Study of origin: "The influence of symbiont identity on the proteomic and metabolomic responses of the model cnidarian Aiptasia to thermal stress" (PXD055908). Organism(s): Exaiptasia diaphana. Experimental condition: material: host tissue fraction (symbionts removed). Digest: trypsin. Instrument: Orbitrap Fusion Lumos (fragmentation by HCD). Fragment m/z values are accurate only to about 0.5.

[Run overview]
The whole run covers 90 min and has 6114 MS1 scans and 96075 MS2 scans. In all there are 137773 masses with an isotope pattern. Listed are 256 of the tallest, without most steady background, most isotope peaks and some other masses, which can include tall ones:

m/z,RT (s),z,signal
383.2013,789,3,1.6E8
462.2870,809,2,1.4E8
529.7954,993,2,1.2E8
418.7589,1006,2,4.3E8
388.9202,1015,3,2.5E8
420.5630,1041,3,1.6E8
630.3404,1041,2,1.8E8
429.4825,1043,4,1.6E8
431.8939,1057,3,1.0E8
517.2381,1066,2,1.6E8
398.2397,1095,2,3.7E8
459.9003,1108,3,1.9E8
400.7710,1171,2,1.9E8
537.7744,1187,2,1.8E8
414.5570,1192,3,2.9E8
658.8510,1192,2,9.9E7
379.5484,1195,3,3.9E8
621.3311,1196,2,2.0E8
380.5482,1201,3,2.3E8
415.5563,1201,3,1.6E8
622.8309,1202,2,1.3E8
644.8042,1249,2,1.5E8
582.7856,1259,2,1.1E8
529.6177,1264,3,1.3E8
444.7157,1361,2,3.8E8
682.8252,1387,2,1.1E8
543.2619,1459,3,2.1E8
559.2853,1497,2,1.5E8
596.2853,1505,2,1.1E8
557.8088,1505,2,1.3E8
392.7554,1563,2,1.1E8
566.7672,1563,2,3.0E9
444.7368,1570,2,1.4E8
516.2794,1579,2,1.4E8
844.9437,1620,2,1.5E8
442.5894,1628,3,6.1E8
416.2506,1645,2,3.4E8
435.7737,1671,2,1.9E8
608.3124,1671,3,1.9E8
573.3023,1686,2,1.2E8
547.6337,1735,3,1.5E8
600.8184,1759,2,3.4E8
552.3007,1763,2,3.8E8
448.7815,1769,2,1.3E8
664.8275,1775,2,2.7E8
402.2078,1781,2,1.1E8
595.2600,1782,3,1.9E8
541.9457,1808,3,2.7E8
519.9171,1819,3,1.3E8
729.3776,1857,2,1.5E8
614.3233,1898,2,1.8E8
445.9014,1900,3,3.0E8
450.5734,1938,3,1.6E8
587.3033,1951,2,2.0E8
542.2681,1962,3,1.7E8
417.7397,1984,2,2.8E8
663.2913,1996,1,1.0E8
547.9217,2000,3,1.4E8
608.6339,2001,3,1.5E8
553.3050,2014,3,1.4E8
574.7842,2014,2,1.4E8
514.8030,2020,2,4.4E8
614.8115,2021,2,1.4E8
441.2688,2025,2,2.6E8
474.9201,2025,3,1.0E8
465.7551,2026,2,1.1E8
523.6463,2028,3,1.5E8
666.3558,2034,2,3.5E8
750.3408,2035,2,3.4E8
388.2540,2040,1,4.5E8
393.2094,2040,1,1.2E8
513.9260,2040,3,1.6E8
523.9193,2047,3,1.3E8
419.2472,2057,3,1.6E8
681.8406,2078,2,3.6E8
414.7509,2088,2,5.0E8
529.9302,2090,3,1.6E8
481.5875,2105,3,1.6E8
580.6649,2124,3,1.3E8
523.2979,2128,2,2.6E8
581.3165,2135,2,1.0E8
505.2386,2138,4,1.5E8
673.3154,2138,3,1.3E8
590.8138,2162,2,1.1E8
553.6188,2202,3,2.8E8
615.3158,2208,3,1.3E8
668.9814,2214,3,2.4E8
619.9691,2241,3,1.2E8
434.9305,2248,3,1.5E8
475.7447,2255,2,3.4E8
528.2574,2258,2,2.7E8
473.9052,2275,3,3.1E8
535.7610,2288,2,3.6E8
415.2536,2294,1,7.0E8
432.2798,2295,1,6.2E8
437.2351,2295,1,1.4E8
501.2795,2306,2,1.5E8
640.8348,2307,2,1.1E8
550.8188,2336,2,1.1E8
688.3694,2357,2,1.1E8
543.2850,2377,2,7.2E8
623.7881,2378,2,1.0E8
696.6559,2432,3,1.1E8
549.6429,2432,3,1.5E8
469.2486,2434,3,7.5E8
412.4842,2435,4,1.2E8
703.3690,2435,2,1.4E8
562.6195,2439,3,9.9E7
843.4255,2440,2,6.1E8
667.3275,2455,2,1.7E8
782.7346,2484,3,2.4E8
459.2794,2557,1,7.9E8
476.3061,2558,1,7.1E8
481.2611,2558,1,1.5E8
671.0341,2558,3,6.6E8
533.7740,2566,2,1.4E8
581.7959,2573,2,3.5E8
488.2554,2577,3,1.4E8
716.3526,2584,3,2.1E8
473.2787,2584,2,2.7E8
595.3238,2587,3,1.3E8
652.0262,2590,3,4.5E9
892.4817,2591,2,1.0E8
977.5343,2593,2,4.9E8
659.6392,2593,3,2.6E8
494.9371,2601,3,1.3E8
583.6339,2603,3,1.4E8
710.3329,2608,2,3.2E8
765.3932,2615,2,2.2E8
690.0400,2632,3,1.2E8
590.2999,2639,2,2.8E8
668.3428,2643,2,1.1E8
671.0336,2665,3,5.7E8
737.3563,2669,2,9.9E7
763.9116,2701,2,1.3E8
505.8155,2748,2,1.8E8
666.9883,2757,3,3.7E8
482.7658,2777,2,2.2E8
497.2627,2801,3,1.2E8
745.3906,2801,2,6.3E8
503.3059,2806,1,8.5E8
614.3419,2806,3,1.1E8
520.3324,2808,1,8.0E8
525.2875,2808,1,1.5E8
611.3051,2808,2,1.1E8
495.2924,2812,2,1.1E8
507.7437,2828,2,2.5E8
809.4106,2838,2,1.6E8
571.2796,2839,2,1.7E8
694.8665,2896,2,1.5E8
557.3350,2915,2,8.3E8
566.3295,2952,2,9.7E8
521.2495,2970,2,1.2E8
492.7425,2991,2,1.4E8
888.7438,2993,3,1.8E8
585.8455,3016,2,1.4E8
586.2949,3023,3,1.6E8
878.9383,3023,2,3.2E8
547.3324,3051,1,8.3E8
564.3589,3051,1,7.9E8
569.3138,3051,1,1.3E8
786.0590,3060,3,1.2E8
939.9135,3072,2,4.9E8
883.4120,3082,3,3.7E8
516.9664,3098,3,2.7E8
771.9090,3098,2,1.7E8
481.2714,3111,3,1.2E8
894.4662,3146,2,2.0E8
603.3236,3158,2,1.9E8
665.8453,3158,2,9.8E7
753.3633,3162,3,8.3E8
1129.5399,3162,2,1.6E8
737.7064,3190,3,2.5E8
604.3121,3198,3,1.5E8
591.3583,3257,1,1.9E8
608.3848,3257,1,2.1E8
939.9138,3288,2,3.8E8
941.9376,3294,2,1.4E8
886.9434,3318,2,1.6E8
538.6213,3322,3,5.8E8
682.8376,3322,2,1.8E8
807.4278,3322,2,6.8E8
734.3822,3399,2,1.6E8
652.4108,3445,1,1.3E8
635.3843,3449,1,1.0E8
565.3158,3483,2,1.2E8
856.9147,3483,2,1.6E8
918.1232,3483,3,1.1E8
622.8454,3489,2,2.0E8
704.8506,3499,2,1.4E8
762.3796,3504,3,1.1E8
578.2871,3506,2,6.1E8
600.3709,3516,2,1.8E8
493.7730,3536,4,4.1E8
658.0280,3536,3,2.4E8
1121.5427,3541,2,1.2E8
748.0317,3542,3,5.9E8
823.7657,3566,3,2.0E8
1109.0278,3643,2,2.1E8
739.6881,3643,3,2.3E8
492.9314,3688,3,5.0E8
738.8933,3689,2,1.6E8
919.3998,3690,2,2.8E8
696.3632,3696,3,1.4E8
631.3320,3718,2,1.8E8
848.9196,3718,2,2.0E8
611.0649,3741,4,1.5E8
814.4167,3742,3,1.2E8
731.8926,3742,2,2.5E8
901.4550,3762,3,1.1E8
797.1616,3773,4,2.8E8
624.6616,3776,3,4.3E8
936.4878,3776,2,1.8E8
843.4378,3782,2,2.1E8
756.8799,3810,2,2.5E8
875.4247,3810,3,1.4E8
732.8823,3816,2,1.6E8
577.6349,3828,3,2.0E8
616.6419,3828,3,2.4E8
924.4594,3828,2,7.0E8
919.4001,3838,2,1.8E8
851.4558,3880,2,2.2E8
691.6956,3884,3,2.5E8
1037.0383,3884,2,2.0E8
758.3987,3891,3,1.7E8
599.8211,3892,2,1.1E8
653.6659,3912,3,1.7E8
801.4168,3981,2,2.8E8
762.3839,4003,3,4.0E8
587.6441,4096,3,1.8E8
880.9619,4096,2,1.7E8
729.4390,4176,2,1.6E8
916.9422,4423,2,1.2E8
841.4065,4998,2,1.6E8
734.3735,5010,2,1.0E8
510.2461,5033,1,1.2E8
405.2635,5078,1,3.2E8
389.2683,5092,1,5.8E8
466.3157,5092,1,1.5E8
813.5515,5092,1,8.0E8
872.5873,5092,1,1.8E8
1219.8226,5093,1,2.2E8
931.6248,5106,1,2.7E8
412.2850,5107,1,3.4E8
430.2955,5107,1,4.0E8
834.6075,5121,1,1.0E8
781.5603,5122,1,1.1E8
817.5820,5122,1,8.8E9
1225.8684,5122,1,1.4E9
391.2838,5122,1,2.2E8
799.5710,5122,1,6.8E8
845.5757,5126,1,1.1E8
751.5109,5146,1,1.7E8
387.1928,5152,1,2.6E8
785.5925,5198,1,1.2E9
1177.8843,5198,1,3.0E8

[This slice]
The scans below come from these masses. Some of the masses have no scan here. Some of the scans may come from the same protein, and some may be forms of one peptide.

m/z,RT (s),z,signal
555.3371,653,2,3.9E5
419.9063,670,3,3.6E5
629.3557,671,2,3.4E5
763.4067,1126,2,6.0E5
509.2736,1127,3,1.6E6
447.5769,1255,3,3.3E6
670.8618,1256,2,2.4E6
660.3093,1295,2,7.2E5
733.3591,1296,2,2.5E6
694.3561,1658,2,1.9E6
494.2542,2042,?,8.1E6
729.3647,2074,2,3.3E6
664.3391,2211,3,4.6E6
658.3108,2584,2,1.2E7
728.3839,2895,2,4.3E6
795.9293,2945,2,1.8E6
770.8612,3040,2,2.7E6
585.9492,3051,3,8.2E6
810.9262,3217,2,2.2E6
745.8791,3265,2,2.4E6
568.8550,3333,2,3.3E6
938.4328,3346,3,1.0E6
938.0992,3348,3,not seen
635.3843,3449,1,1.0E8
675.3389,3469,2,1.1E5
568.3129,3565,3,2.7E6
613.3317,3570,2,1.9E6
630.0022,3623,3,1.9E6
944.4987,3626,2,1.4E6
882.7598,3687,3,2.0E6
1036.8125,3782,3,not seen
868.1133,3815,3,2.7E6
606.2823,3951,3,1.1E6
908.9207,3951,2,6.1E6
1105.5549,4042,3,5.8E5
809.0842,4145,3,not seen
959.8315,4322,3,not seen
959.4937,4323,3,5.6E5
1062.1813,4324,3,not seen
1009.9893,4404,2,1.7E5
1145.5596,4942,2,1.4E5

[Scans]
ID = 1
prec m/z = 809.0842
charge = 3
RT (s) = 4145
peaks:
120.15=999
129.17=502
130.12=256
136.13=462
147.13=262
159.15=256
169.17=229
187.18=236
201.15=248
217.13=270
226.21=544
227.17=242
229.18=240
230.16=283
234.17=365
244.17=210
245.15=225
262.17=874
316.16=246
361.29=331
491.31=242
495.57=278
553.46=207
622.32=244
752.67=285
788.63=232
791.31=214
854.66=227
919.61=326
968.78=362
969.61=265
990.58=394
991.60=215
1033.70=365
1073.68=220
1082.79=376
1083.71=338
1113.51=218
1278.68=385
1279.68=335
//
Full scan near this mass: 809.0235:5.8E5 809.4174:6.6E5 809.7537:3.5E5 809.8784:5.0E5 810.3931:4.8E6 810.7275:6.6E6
Match: FNVEVEGFPKPVIEWYSGISK
Chance of being right: 99%
Matched peaks:
120.15	imm F
129.17	y1-H2O
136.13	imm Y
147.13	y1
159.15	imm W
217.13	y2-NH3
234.17	y2
244.17	b2-H2O
245.15	b2-NH3
262.17	b2
361.29	b3
491.31	y5
752.67	y13^2
854.66	y15^2
968.78	y17^2
1073.68	y19-H2O^2
1082.79	y19^2
1278.68	y11
1279.68	y11 isotope

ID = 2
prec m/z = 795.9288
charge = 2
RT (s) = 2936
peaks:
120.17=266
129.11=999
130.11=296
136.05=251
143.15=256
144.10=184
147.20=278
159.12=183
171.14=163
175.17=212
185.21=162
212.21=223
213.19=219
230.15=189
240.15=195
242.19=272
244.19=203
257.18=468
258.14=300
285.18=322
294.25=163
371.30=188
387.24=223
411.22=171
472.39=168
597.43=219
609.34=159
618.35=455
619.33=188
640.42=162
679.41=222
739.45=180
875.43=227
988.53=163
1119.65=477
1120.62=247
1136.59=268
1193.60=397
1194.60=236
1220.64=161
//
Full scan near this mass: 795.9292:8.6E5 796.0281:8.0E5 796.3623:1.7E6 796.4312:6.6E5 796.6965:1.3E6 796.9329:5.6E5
Match: IKETPSQVVEWFK
Chance of being right: 99%
Matched peaks:
120.17	imm F
129.11	y1-H2O
147.20	y1
159.12	imm W
242.19	b2
294.25	y2
371.30	b3
472.39	b4
609.34	y4
739.45	y12^2
1119.65	y9
1120.62	y9 isotope
1220.64	y10

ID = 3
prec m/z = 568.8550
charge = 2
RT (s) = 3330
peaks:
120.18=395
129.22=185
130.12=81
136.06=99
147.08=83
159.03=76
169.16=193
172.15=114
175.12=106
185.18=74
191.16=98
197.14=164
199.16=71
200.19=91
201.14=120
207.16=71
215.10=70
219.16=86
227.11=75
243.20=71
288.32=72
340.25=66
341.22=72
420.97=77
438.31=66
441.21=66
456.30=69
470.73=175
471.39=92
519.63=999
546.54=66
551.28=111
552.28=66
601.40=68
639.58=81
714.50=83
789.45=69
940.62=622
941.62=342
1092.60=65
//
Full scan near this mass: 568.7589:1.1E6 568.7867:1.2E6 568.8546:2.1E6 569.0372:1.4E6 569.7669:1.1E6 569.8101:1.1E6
Match: VPPEITLVLR
Chance of being right: 99%
Matched peaks:
169.16	a2
175.12	y1
197.14	b2
288.32	y2
470.73	y8^2
519.63	y9^2
601.40	y5
714.50	y6
940.62	y8
941.62	y8 isotope

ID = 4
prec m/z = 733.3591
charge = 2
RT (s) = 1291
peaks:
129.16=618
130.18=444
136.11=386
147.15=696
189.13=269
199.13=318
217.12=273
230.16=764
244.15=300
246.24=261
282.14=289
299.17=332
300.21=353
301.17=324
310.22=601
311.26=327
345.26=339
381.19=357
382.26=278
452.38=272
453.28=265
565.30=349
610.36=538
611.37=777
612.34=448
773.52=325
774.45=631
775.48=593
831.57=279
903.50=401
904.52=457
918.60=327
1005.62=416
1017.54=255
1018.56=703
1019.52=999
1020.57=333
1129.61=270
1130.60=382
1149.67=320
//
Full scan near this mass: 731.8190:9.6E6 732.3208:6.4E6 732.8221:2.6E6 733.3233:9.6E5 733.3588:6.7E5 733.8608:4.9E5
Match: NDSGSSSSTANLVVK
Chance of being right: 99%
Matched peaks:
129.16	y1-H2O
147.15	y1
230.16	b2
246.24	y2
299.17	b3-H2O
300.21	b3-NH3
345.26	y3
831.57	y8
918.60	y9
1005.62	y10
1149.67	y12

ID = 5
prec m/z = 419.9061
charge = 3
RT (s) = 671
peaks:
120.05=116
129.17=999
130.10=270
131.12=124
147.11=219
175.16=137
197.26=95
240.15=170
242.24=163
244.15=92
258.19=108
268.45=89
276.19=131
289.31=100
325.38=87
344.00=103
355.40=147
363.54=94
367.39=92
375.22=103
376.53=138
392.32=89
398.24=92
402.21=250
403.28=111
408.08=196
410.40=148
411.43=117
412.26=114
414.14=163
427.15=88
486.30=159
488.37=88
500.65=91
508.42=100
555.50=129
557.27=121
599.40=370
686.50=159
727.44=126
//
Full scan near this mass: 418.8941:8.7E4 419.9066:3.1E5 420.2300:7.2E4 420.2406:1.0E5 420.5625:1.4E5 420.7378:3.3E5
Match: EKGEKPTIVEK
Chance of being right: 99%
Matched peaks:
129.17	y1-H2O
147.11	y1
240.15	b2-H2O
258.19	b2
276.19	y2
344.00	y6^2
375.22	y3
408.08	y7^2
414.14	precursor-H2O^3
488.37	y4
686.50	y6

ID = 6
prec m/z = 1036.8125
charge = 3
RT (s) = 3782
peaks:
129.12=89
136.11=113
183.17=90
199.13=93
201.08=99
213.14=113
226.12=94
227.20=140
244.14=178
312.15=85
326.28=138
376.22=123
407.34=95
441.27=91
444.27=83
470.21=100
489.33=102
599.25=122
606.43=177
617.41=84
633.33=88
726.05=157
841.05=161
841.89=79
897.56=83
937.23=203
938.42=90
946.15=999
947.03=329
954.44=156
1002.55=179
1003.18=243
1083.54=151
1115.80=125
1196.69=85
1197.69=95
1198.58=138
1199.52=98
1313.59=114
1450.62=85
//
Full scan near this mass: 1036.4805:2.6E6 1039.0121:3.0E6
Match: GDAENEYVLIIPITEHDDEGTYQC[Carbamidomethyl]VAR with an M+1 precursor
Chance of being right: 85%
Matched peaks:
136.11	imm Y
226.12	b3-H2O
244.14	b3
470.21	b5-NH3
599.25	b6-NH3
633.33	y5
726.05	y12^2
841.05	y14^2
897.56	y7 or y15^2
946.15	y16^2
954.44	y8
1002.55	y17^2
1083.54	y9
1115.80	y19^2
1198.58	y10
1199.52	y10 isotope
1313.59	y11
1450.62	y12

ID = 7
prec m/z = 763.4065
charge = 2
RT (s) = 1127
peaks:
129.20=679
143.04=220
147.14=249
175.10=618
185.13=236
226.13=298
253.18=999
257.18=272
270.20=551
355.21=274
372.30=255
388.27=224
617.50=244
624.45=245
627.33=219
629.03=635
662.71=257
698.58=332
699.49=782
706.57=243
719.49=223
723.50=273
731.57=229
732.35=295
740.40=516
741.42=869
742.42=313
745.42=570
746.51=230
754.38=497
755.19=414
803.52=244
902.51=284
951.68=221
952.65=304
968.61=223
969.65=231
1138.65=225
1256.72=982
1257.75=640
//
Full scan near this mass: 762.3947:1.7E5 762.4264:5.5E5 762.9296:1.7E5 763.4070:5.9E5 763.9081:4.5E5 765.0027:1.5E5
Match: LRPQEVTQGENVR
Chance of being right: 99%
Matched peaks:
175.10	y1
253.18	b2-NH3
257.18	y2-NH3
270.20	b2
388.27	y3
624.45	b5
629.03	y11^2
723.50	b6
754.38	precursor-H2O^2
803.52	y7
902.51	y8
952.65	b8
1138.65	b10
1256.72	y11
1257.75	y11 isotope

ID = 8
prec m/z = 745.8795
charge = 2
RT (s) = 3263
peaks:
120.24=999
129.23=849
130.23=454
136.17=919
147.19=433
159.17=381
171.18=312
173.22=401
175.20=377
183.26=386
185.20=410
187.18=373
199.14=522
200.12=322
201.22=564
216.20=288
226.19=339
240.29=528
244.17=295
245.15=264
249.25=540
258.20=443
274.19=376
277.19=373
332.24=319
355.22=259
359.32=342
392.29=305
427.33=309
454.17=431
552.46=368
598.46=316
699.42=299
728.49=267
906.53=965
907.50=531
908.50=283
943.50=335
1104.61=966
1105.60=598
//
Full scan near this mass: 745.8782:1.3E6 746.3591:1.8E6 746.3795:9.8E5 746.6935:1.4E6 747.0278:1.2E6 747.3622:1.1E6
Match: ISGEPTPTVEWFK
Chance of being right: 90%
Matched peaks:
120.24	imm F
129.23	y1-H2O
147.19	y1
159.17	imm W
173.22	a2
201.22	b2
258.20	b3
906.53	y7
907.50	y7 isotope
1104.61	y9
1105.60	y9 isotope

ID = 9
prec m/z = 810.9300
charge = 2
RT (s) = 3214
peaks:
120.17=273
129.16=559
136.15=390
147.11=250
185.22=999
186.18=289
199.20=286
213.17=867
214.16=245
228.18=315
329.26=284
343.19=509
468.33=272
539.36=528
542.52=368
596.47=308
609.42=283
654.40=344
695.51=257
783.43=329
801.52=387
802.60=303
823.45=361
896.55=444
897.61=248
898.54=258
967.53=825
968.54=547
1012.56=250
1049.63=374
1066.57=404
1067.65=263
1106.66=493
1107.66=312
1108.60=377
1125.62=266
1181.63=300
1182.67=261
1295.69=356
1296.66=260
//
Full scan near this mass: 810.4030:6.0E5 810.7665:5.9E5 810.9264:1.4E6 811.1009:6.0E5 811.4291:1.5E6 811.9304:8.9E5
Match: LVINDVALEDAGTYK
Chance of being right: 99%
Matched peaks:
129.16	y1-H2O
136.15	imm Y
147.11	y1
185.22	a2
213.17	b2
468.33	y4
539.36	y5
654.40	y6 or b6
783.43	y7
801.52	precursor-H2O^2
896.55	y8
897.61	y8 isotope
967.53	y9
968.54	y9 isotope
1066.57	y10
1067.65	y10 isotope
1125.62	a11
1181.63	y11
1182.67	y11 isotope
1295.69	y12
1296.66	y12 isotope

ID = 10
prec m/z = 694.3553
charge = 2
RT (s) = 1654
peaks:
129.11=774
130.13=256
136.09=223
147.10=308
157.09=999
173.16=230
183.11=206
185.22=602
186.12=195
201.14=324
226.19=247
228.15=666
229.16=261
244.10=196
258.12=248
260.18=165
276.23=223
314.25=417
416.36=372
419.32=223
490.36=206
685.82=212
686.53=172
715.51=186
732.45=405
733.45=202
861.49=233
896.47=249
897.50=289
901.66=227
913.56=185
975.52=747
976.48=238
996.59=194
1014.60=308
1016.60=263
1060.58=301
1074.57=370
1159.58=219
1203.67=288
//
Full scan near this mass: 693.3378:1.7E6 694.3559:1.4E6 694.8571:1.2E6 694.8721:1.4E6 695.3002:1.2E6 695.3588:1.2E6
Match: AIEVNEGENATLK
Chance of being right: 99%
Matched peaks:
129.11	y1-H2O
147.10	y1
157.09	a2
185.22	b2
260.18	y2
314.25	b3
715.51	y7-NH3
732.45	y7
733.45	y7 isotope
861.49	y8
975.52	y9
976.48	y9 isotope
1074.57	y10
1203.67	y11

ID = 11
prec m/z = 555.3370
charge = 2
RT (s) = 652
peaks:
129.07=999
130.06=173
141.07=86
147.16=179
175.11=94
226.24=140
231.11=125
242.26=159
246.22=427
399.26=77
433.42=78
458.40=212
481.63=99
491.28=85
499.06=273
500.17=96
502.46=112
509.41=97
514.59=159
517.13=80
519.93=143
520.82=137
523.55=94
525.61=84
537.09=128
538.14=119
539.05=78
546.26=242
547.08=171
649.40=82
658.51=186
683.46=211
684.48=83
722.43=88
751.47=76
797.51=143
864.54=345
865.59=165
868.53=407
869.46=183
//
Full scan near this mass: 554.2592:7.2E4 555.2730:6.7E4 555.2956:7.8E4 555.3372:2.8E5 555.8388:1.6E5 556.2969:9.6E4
Match: IKANPKPDVK
Chance of being right: 98%
Matched peaks:
129.07	y1-H2O
147.16	y1
242.26	b2
246.22	y2
458.40	y4
499.06	y9^2
546.26	precursor-H2O^2
683.46	y6
684.48	y6 isotope
797.51	y7
864.54	b8
865.59	b8 isotope
868.53	y8
869.46	y8 isotope

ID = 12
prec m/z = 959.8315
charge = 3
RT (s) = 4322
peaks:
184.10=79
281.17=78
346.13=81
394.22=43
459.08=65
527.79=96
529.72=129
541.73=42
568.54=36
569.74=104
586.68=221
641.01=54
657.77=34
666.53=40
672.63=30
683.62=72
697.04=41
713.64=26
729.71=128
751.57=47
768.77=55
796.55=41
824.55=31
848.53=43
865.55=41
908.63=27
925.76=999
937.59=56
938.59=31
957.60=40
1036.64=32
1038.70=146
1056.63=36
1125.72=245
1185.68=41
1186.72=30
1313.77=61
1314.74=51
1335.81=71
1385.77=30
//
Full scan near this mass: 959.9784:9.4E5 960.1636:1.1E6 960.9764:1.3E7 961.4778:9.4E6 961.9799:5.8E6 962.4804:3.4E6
Match: KPEGDAPEIVENLVSIEVDEGEPAVLK with an M+1 precursor
Chance of being right: 90%
Matched peaks:
394.22	b4-H2O
697.04	b13^2
713.64	y7
796.55	a8
937.59	b9
938.59	b9 isotope
957.60	y9
1036.64	b10
1038.70	y10-H2O
1056.63	y10
1185.68	y11
1186.72	y11 isotope
1385.77	y13

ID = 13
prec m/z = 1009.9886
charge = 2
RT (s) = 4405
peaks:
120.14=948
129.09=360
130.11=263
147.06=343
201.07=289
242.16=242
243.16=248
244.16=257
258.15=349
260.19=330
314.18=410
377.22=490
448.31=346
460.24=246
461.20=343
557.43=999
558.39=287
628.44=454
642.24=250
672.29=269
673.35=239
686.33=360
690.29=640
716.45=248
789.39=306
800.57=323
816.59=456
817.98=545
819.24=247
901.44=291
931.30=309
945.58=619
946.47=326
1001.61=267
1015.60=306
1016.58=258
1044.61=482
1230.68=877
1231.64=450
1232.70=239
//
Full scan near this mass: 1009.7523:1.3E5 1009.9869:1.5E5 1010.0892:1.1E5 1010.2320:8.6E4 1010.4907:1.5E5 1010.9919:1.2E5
Match: C[Pyro-carbamidomethyl]VAFNDVGEVETSAPLSIK
Chance of being right: 75%
Matched peaks:
120.14	imm F
129.09	y1-H2O
147.06	y1
242.16	y2-H2O
243.16	b2
260.19	y2
314.18	b3
460.24	y4
461.20	b4
557.43	y5
558.39	y5 isotope
628.44	y6
672.29	b6-H2O
690.29	b6
789.39	b7
816.59	y8
945.58	y9
946.47	y9 isotope
1044.61	y10
1230.68	y12
1231.64	y12 isotope

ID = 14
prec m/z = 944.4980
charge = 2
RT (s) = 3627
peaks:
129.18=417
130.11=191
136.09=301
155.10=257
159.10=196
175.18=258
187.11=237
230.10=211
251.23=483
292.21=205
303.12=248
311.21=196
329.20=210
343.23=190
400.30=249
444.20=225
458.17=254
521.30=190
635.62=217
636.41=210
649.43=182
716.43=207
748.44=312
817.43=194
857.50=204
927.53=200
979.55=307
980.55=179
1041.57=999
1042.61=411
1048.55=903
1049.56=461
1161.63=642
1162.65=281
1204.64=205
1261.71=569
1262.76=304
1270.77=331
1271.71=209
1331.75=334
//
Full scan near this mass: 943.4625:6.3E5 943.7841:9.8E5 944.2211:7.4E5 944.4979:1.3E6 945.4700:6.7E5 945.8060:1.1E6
Match: LTNVEGLIGQDVQFQAR
Chance of being right: 98%
Matched peaks:
175.18	y1
187.11	a2
311.21	b3-H2O
329.20	b3
400.30	a4
521.30	y4
649.43	y5
748.44	y6
1048.55	y9
1049.56	y9 isotope
1161.63	y10
1162.65	y10 isotope
1331.75	y12

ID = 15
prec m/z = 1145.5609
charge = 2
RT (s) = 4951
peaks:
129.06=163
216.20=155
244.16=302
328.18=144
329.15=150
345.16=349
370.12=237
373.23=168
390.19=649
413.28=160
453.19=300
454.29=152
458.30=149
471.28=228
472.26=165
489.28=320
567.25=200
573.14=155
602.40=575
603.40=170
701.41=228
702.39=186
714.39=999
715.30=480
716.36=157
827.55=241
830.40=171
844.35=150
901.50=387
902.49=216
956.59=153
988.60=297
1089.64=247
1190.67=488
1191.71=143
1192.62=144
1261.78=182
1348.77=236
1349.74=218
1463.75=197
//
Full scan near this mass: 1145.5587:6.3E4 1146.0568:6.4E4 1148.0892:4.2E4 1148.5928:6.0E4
Match: C[Pyro-carbamidomethyl]IITNELDSATTSAEVLVNEK
Chance of being right: 70%
Matched peaks:
129.06	y1-H2O
370.12	b3
373.23	y3-NH3
390.19	y3
453.19	b4-H2O
471.28	b4
489.28	y4
567.25	b5-H2O
602.40	y5
603.40	y5 isotope
701.41	y6
714.39	b6
715.30	b6 isotope
827.55	b7
830.40	y7
901.50	y8
902.49	y8 isotope
988.60	y9
1089.64	y10
1190.67	y11
1191.71	y11 isotope
1261.78	y12
1348.77	y13
1349.74	y13 isotope
1463.75	y14

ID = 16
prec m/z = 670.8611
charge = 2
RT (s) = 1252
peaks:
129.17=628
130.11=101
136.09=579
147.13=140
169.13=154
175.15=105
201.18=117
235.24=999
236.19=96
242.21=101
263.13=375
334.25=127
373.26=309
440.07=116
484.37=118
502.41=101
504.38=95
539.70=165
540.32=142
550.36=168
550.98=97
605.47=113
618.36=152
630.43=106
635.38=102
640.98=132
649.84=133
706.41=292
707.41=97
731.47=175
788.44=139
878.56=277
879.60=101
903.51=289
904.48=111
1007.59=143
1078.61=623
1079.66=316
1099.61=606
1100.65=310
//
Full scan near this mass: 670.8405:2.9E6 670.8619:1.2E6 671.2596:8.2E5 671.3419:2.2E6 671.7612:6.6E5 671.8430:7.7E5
Match: LKPVDAVEGGEAR
Chance of being right: 85%
Matched peaks:
175.15	y1
242.21	b2
550.36	y11^2
618.36	y6
706.41	b7-NH3
707.41	b7-NH3 isotope
788.44	y8
903.51	y9
904.48	y9 isotope
1078.61	b11-NH3
1079.66	b11-NH3 isotope
1099.61	y11
1100.65	y11 isotope

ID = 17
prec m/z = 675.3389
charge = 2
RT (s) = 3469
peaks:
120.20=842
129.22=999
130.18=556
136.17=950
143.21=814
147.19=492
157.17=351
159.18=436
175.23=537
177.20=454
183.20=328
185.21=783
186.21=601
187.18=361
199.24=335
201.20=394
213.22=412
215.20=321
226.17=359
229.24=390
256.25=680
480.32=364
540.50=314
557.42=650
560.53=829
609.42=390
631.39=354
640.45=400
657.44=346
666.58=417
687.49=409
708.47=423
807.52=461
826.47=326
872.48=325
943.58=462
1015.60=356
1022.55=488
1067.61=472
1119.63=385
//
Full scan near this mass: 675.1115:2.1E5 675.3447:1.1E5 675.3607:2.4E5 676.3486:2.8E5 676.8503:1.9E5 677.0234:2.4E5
Against scan 2, the neutral mass is about 241.18 Da lighter. Recurring here: scan 2's y1, y4 and y9.
Match: ETPSQVVEWFK
Chance of being right: 99%
Matched peaks:
120.20	imm F
147.19	y1
159.18	imm W
480.32	y3
560.53	y9^2
609.42	y4
666.58	precursor-H2O^2
708.47	y5
807.52	y6
1022.55	y8
1119.63	y9

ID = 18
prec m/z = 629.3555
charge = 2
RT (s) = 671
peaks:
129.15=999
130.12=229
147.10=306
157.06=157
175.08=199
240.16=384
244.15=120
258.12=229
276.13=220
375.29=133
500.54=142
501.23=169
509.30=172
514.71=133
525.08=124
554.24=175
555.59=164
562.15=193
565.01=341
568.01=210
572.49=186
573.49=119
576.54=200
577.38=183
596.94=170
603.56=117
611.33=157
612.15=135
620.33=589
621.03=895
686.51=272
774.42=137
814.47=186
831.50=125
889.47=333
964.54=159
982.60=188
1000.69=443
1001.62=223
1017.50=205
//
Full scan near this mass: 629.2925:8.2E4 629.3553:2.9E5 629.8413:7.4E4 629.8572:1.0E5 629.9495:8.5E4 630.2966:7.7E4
The same neutral mass as scan 5, in a different charge state and at about the same time. Recurring here: that scan's b2, y1, y2, y3 and y6.
Match: EKGEKPTIVEK
Chance of being right: 99%
Matched peaks:
129.15	y1-H2O
147.10	y1
240.16	b2-H2O
258.12	b2
276.13	y2
375.29	y3
554.24	b5-H2O
565.01	y10^2
620.33	precursor-H2O^2
686.51	y6
814.47	y7
964.54	b9-H2O
982.60	b9
1000.69	y9
1001.62	y9 isotope

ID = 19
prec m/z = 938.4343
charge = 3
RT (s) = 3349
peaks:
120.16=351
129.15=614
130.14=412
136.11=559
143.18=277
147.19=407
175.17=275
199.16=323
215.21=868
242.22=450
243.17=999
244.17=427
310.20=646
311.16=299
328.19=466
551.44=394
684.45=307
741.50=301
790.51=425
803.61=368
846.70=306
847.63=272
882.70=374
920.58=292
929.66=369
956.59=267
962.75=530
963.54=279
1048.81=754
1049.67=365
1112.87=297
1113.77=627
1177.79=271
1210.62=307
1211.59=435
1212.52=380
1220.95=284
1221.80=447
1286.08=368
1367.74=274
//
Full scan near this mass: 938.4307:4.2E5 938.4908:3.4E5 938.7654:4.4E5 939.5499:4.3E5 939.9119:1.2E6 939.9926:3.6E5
Match: IEESEEGDC[Carbamidomethyl]ALVISDVDREDAGIYK with an M+1 precursor
Chance of being right: 99%
Matched peaks:
129.15	y1-H2O
136.11	imm Y
147.19	y1
215.21	a2
243.17	b2
310.20	y2
551.44	y5
684.45	y12^2
790.51	y14^2
882.70	y16^2
962.75	y17^2
1048.81	y19^2
1112.87	y20^2
1177.79	y21^2
1220.95	y22^2
1286.08	y23^2
1367.74	y12

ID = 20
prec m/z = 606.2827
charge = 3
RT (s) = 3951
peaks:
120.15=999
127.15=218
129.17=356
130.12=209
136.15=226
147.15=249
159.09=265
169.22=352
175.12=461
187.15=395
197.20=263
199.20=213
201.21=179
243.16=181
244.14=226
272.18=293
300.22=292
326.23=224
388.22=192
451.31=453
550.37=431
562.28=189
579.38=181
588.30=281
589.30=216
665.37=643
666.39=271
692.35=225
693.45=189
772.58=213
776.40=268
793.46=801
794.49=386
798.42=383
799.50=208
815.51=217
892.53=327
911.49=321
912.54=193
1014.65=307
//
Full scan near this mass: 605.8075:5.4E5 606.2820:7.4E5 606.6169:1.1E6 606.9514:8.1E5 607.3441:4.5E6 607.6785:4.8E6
Match: LSGDRYTMTVDESTNK
Chance of being right: 90%
Matched peaks:
129.17	y1-H2O
136.15	imm Y
147.15	y1
201.21	b2
243.16	y2-H2O
244.14	y2-NH3
692.35	b6
776.40	b7-NH3
793.46	b7
794.49	b7 isotope

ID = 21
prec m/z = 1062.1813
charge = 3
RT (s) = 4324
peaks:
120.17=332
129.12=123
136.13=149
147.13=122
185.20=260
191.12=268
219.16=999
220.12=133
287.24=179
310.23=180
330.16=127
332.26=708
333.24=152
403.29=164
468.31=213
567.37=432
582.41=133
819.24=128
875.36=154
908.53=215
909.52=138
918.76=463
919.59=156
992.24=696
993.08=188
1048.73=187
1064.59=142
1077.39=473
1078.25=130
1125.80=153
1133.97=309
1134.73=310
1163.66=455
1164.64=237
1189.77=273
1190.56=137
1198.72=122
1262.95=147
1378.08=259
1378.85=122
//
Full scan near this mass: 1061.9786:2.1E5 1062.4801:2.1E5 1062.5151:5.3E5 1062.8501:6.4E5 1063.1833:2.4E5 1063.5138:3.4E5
Match: FALVDDEQNGLFSLEIDDVRPEDVGTYK
Chance of being right: 99%
Matched peaks:
120.17	imm F
129.12	y1-H2O
136.13	imm Y
147.13	y1
191.12	a2
219.16	b2
310.23	y2
332.26	b3
403.29	a4
468.31	y4
567.37	y5
582.41	y10^2
875.36	y15^2
908.53	y8
909.52	y8 isotope
918.76	y16^2
992.24	y17^2
1048.73	y18^2
1064.59	y9
1077.39	y19^2
1133.97	y20^2
1163.66	y10
1164.64	y10 isotope
1262.95	y22^2
1378.08	y24^2

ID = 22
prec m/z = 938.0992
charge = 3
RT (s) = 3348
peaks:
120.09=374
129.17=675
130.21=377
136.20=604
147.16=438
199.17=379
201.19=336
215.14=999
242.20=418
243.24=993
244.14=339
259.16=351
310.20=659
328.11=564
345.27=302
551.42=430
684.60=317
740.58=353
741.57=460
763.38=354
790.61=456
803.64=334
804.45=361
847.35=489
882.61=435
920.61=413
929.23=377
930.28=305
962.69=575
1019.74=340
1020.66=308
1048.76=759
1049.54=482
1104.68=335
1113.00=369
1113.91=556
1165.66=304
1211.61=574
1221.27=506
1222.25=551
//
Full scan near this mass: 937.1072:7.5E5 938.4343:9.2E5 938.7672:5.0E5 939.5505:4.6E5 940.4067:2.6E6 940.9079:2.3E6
Match: IEESEEGDC[Carbamidomethyl]ALVISDVDREDAGIYK
Chance of being right: 99%
Matched peaks:
129.17	y1-H2O
136.20	imm Y
147.16	y1
215.14	a2
243.24	b2
310.20	y2
551.42	y5
684.60	y12^2
790.61	y14^2
847.35	y15^2
882.61	y16^2
962.69	y17^2
1048.76	y19^2
1113.00	y20^2
1165.66	y10
1221.27	y22^2

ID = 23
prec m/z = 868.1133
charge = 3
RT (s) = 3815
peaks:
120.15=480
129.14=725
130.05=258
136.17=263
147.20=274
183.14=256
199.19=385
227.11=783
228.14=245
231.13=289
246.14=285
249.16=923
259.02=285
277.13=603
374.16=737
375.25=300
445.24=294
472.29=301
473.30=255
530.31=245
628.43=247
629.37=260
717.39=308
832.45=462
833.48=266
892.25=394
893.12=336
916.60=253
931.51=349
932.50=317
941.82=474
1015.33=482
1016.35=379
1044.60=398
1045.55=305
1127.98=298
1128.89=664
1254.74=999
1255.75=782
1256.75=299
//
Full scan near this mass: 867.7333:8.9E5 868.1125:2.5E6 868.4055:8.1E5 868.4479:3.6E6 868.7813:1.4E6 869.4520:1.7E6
Match: EFAPEFVGVDEKPIIVDVNEEVK
Chance of being right: 99%
Matched peaks:
120.15	imm F
129.14	y1-H2O
147.20	y1
246.14	y2
249.16	a2
277.13	b2
375.25	y3
445.24	b4
717.39	y6
832.45	y7
833.48	y7 isotope
892.25	y16^2
931.51	y8
941.82	y17^2
1015.33	y18^2
1044.60	y9
1045.55	y9 isotope
1127.98	y20^2
1254.74	y11
1255.75	y11 isotope

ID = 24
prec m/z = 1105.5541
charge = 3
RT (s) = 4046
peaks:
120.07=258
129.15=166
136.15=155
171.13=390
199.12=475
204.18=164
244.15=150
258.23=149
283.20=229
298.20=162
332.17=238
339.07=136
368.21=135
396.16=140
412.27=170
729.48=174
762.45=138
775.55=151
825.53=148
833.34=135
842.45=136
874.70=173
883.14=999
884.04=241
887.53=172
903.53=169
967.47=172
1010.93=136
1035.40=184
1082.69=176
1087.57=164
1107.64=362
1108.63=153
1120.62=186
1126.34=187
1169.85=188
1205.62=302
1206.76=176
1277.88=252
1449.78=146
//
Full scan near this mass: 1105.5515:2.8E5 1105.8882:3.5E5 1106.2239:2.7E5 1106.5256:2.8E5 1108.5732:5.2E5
Match: VVVSNDFGSASSTC[Carbamidomethyl]QLLVNEVGFRPVFEQK with an M+1 precursor
Chance of being right: 80%
Matched peaks:
120.07	imm F
129.15	y1-H2O
171.13	a2
199.12	b2
258.23	y2-NH3
298.20	b3
729.48	y6-H2O
874.70	b17-H2O^2
883.14	b17^2
887.53	b9-H2O
903.53	y7
1082.69	y18^2
1107.64	y9
1108.63	y9 isotope
1126.34	y19^2
1169.85	y20^2
1449.78	y12

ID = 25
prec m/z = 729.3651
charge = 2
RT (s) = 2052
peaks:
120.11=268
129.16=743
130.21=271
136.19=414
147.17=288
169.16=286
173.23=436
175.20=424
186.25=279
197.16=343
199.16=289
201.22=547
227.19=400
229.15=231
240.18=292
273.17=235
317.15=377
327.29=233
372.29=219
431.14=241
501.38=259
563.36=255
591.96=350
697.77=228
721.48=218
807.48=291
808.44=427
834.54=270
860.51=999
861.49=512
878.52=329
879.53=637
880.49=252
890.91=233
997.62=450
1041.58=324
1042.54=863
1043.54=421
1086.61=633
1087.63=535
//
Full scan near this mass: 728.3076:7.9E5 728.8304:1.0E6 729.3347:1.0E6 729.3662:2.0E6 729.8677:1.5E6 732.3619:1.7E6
Match: VTGNPEPTVEWTK
Chance of being right: 70%
Matched peaks:
129.16	y1-H2O
147.17	y1
173.23	a2
201.22	b2
240.18	b3-H2O
372.29	b4
431.14	y7^2
563.36	y4
860.51	y7
861.49	y7 isotope
1086.61	y9
1087.63	y9 isotope

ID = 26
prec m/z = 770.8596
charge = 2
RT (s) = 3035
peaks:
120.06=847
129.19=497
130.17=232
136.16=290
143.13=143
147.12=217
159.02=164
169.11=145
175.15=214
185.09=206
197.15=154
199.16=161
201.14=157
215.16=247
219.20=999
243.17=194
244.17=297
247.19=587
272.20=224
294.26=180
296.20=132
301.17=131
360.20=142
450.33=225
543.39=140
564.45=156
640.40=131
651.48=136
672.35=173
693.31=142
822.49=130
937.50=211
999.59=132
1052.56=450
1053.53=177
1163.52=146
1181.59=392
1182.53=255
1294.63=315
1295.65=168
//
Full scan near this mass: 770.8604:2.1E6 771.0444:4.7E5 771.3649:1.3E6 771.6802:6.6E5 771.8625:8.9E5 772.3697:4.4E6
Match: FVIEDDEENGVFK
Chance of being right: 99%
Matched peaks:
129.19	y1-H2O
147.12	y1
219.20	a2
247.19	b2
294.26	y2
360.20	b3
450.33	y4
564.45	y5
693.31	y6
822.49	y7
937.50	y8
1052.56	y9
1053.53	y9 isotope
1163.52	y10-H2O
1181.59	y10
1182.53	y10 isotope
1294.63	y11
1295.65	y11 isotope

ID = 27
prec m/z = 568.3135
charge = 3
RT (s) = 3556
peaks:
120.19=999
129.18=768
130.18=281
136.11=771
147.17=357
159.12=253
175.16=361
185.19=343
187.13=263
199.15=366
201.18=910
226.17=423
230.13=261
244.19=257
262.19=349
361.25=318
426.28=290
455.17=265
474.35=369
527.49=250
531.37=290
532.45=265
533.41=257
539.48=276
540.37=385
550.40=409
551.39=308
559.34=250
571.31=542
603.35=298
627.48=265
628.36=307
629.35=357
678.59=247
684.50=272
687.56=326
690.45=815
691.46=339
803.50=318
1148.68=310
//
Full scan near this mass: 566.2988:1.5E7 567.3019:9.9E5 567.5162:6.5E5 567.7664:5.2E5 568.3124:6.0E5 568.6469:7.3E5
Match: ESLPKPTFLSELVDK
Chance of being right: 99%
Matched peaks:
120.19	imm F
129.18	y1-H2O
147.17	y1
199.15	b2-H2O
244.19	y2-H2O
262.19	y2
361.25	y3
426.28	y11^3
474.35	y4
603.35	y5
678.59	y12-H2O^2
687.56	y12^2
690.45	y6
691.46	y6 isotope
803.50	y7
1148.68	y10

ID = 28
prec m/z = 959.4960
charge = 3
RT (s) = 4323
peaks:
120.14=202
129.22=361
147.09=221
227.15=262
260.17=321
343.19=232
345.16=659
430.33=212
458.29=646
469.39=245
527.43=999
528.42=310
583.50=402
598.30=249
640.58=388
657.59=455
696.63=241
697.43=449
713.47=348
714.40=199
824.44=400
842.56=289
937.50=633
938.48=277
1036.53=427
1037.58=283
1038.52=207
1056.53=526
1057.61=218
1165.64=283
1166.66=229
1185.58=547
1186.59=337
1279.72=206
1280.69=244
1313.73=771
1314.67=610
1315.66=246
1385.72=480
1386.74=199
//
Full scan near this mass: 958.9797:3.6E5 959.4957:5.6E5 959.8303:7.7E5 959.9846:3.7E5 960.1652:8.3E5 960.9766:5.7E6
Match: KPEGDAPEIVENLVSIEVDEGEPAVLK
Chance of being right: 99%
Matched peaks:
129.22	y1-H2O
147.09	y1
260.17	y2
430.33	y4
469.39	b9^2
527.43	y5
528.42	y5 isotope
583.50	b11^2
598.30	b6
640.58	b12^2
713.47	y7
714.40	y7 isotope
824.44	b8
842.56	y8
937.50	b9
938.48	b9 isotope
1036.53	b10
1037.58	b10 isotope
1056.53	y10
1057.61	y10 isotope
1165.64	b11
1166.66	b11 isotope
1185.58	y11
1186.59	y11 isotope
1279.72	b12
1280.69	y12-H2O
1385.72	y13
1386.74	y13 isotope

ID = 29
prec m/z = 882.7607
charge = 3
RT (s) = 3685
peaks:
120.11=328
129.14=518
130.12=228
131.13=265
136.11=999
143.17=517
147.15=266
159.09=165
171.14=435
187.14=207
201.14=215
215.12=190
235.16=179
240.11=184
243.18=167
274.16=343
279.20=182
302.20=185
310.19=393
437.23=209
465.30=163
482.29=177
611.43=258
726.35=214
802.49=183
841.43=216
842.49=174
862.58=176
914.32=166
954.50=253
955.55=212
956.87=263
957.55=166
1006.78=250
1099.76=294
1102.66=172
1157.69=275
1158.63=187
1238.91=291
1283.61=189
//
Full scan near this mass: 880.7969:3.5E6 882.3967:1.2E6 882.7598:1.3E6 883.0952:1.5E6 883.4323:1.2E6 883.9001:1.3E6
Match: VAYDGEVSTLSIKDTILDDEGDYK
Chance of being right: 99%
Matched peaks:
129.14	y1-H2O
136.11	imm Y
143.17	a2
147.15	y1
171.14	b2
310.19	y2
465.30	y4-NH3 or y12-H2O^3
482.29	y4
611.43	y5
726.35	y6
841.43	y7
954.50	y8
956.87	y17^2
1006.78	y18^2
1099.76	y20^2
1102.66	b21-H2O^2
1238.91	y22^2
1283.61	y11

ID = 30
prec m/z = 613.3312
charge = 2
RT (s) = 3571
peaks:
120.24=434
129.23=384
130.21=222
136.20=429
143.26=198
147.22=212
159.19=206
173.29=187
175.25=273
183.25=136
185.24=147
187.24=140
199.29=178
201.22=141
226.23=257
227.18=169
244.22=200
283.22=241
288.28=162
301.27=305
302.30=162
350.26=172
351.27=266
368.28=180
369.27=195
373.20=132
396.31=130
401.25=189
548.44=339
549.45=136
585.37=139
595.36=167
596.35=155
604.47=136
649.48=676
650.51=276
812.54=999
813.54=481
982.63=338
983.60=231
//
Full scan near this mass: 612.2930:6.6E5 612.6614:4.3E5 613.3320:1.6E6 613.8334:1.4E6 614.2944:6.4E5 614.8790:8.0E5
Match: ENGLYTFIIR
Chance of being right: 99%
Matched peaks:
120.24	imm F
136.20	imm Y
175.25	y1
226.23	b2-H2O
244.22	b2
283.22	b3-H2O
288.28	y2
301.27	b3
396.31	b4-H2O
401.25	y3
548.44	y4
549.45	y4 isotope
604.47	precursor-H2O^2
649.48	y5
650.51	y5 isotope
812.54	y6
813.54	y6 isotope
982.63	y8
983.60	y8 isotope

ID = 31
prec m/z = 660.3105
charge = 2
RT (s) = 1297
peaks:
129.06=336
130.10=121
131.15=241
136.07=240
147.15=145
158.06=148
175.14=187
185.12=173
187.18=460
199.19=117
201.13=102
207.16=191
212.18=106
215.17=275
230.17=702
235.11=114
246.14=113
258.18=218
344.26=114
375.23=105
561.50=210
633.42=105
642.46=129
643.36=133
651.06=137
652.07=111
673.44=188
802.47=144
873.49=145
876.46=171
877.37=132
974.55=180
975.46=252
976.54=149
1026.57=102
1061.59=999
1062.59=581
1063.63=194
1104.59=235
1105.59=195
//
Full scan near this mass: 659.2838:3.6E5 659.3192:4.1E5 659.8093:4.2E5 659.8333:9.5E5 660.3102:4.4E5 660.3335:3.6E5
Match: TLEVNEEEEAR with an M+1 precursor
Chance of being right: 99%
Matched peaks:
158.06	y1-NH3
175.14	y1
187.18	a2
215.17	b2
246.14	y2
344.26	b3
375.23	y3
633.42	y5
651.06	precursor-H2O^2
876.46	y7
975.46	y8
976.54	y8 isotope
1104.59	y9
1105.59	y9 isotope

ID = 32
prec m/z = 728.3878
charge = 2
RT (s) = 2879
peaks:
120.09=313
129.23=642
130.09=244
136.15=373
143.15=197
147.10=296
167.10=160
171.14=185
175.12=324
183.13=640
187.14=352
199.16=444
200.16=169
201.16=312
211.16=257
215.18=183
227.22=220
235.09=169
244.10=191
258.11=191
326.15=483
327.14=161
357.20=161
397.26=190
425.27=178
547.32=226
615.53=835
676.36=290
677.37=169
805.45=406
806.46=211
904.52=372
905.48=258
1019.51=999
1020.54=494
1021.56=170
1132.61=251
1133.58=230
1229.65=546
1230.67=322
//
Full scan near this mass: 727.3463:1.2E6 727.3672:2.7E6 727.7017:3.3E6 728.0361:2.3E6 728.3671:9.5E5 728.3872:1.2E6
Match: LIPLDVEEGESVR
Chance of being right: 99%
Matched peaks:
175.12	y1
199.16	a2
227.22	b2
547.32	y5
615.53	y11^2
676.36	y6
677.37	y6 isotope
805.45	y7
806.46	y7 isotope
904.52	y8
905.48	y8 isotope
1019.51	y9
1020.54	y9 isotope
1132.61	y10
1229.65	y11
1230.67	y11 isotope

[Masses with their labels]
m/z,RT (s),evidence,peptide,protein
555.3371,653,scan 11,IKANPKPDVK,non-specific serine/threonine protein kinase (A0A913YCT5)
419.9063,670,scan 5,EKGEKPTIVEK,non-specific serine/threonine protein kinase (A0A913YCT5)
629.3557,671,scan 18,EKGEKPTIVEK,non-specific serine/threonine protein kinase (A0A913YCT5)
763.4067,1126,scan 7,LRPQEVTQGENVR,non-specific serine/threonine protein kinase (A0A913YCT5)
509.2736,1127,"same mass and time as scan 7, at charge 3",LRPQEVTQGENVR,non-specific serine/threonine protein kinase (A0A913YCT5)
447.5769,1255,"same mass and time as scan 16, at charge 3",LKPVDAVEGGEAR,non-specific serine/threonine protein kinase (A0A913YCT5)
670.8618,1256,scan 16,LKPVDAVEGGEAR,non-specific serine/threonine protein kinase (A0A913YCT5)
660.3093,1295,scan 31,TLEVNEEEEAR with an M+1 precursor,non-specific serine/threonine protein kinase (A0A913YCT5)
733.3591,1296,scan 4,NDSGSSSSTANLVVK,non-specific serine/threonine protein kinase (A0A913YCT5)
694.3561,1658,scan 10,AIEVNEGENATLK,non-specific serine/threonine protein kinase (A0A913YCT5)
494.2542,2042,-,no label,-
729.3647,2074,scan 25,VTGNPEPTVEWTK (uncertain),"non-specific serine/threonine protein kinase (A0A913YCT5), if the peptide is right"
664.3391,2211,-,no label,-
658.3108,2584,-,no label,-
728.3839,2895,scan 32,LIPLDVEEGESVR,non-specific serine/threonine protein kinase (A0A913YCT5)
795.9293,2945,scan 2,IKETPSQVVEWFK,non-specific serine/threonine protein kinase (A0A913YCT5)
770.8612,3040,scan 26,FVIEDDEENGVFK,non-specific serine/threonine protein kinase (A0A913YCT5)
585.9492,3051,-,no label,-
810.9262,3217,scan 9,LVINDVALEDAGTYK,non-specific serine/threonine protein kinase (A0A913YCT5)
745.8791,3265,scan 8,ISGEPTPTVEWFK,non-specific serine/threonine protein kinase (A0A913YCT5)
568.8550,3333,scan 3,VPPEITLVLR,non-specific serine/threonine protein kinase (A0A913YCT5)
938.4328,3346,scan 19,IEESEEGDC[Carbamidomethyl]ALVISDVDREDAGIYK with an M+1 precursor,non-specific serine/threonine protein kinase (A0A913YCT5)
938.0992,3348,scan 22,IEESEEGDC[Carbamidomethyl]ALVISDVDREDAGIYK,non-specific serine/threonine protein kinase (A0A913YCT5)
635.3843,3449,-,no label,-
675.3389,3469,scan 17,ETPSQVVEWFK,non-specific serine/threonine protein kinase (A0A913YCT5)
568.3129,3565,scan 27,ESLPKPTFLSELVDK,non-specific serine/threonine protein kinase (A0A913YCT5)
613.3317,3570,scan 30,ENGLYTFIIR,non-specific serine/threonine protein kinase (A0A913YCT5)
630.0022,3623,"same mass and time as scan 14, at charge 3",LTNVEGLIGQDVQFQAR,non-specific serine/threonine protein kinase (A0A913YCT5)
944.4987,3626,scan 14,LTNVEGLIGQDVQFQAR,non-specific serine/threonine protein kinase (A0A913YCT5)
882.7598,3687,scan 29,VAYDGEVSTLSIKDTILDDEGDYK,non-specific serine/threonine protein kinase (A0A913YCT5)
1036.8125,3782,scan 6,GDAENEYVLIIPITEHDDEGTYQC[Carbamidomethyl]VAR with an M+1 precursor,non-specific serine/threonine protein kinase (A0A913YCT5)
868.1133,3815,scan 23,EFAPEFVGVDEKPIIVDVNEEVK,non-specific serine/threonine protein kinase (A0A913YCT5)
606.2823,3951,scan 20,LSGDRYTMTVDESTNK,non-specific serine/threonine protein kinase (A0A913YCT5)
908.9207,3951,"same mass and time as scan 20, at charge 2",LSGDRYTMTVDESTNK,non-specific serine/threonine protein kinase (A0A913YCT5)
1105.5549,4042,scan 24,VVVSNDFGSASSTC[Carbamidomethyl]QLLVNEVGFRPVFEQK with an M+1 precursor (uncertain),"non-specific serine/threonine protein kinase (A0A913YCT5), if the peptide is right"
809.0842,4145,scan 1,FNVEVEGFPKPVIEWYSGISK,non-specific serine/threonine protein kinase (A0A913YCT5)
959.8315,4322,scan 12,KPEGDAPEIVENLVSIEVDEGEPAVLK with an M+1 precursor,non-specific serine/threonine protein kinase (A0A913YCT5)
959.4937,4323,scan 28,KPEGDAPEIVENLVSIEVDEGEPAVLK,non-specific serine/threonine protein kinase (A0A913YCT5)
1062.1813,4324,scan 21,FALVDDEQNGLFSLEIDDVRPEDVGTYK,non-specific serine/threonine protein kinase (A0A913YCT5)
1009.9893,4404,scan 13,C[Pyro-carbamidomethyl]VAFNDVGEVETSAPLSIK (uncertain),"non-specific serine/threonine protein kinase (A0A913YCT5), if the peptide is right"
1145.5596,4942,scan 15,C[Pyro-carbamidomethyl]IITNELDSATTSAEVLVNEK (uncertain),"non-specific serine/threonine protein kinase (A0A913YCT5), if the peptide is right"

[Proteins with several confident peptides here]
- Scans 1, 2, 3, 4, 5, 6, 7, 8, 9, 10, 11, 12, 14, 16, 17, 18, 19, 20, 21, 22, 23, 26, 27, 28, 29, 30, 31 and 32: 25 peptides of non-specific serine/threonine protein kinase (A0A913YCT5). These scans cover residues 8530-8553, 8764-8776, 8817-8831, 8876-8891, 8957-8966, 9124-9134, 9175-9187, 9472-9484, 10547-10559, 10971-10998, 11146-11179, 11233-11255, 12241-12251, 12535-12551, 12581-12590, 12720-12746, 12827-12839, 13339-13351, 13462-13488, 13763-13777, 14343-14352, 15008-15032 and 15102-15116 of its 17855 residues. Scans 13, 15, 24 and 25 may belong here too.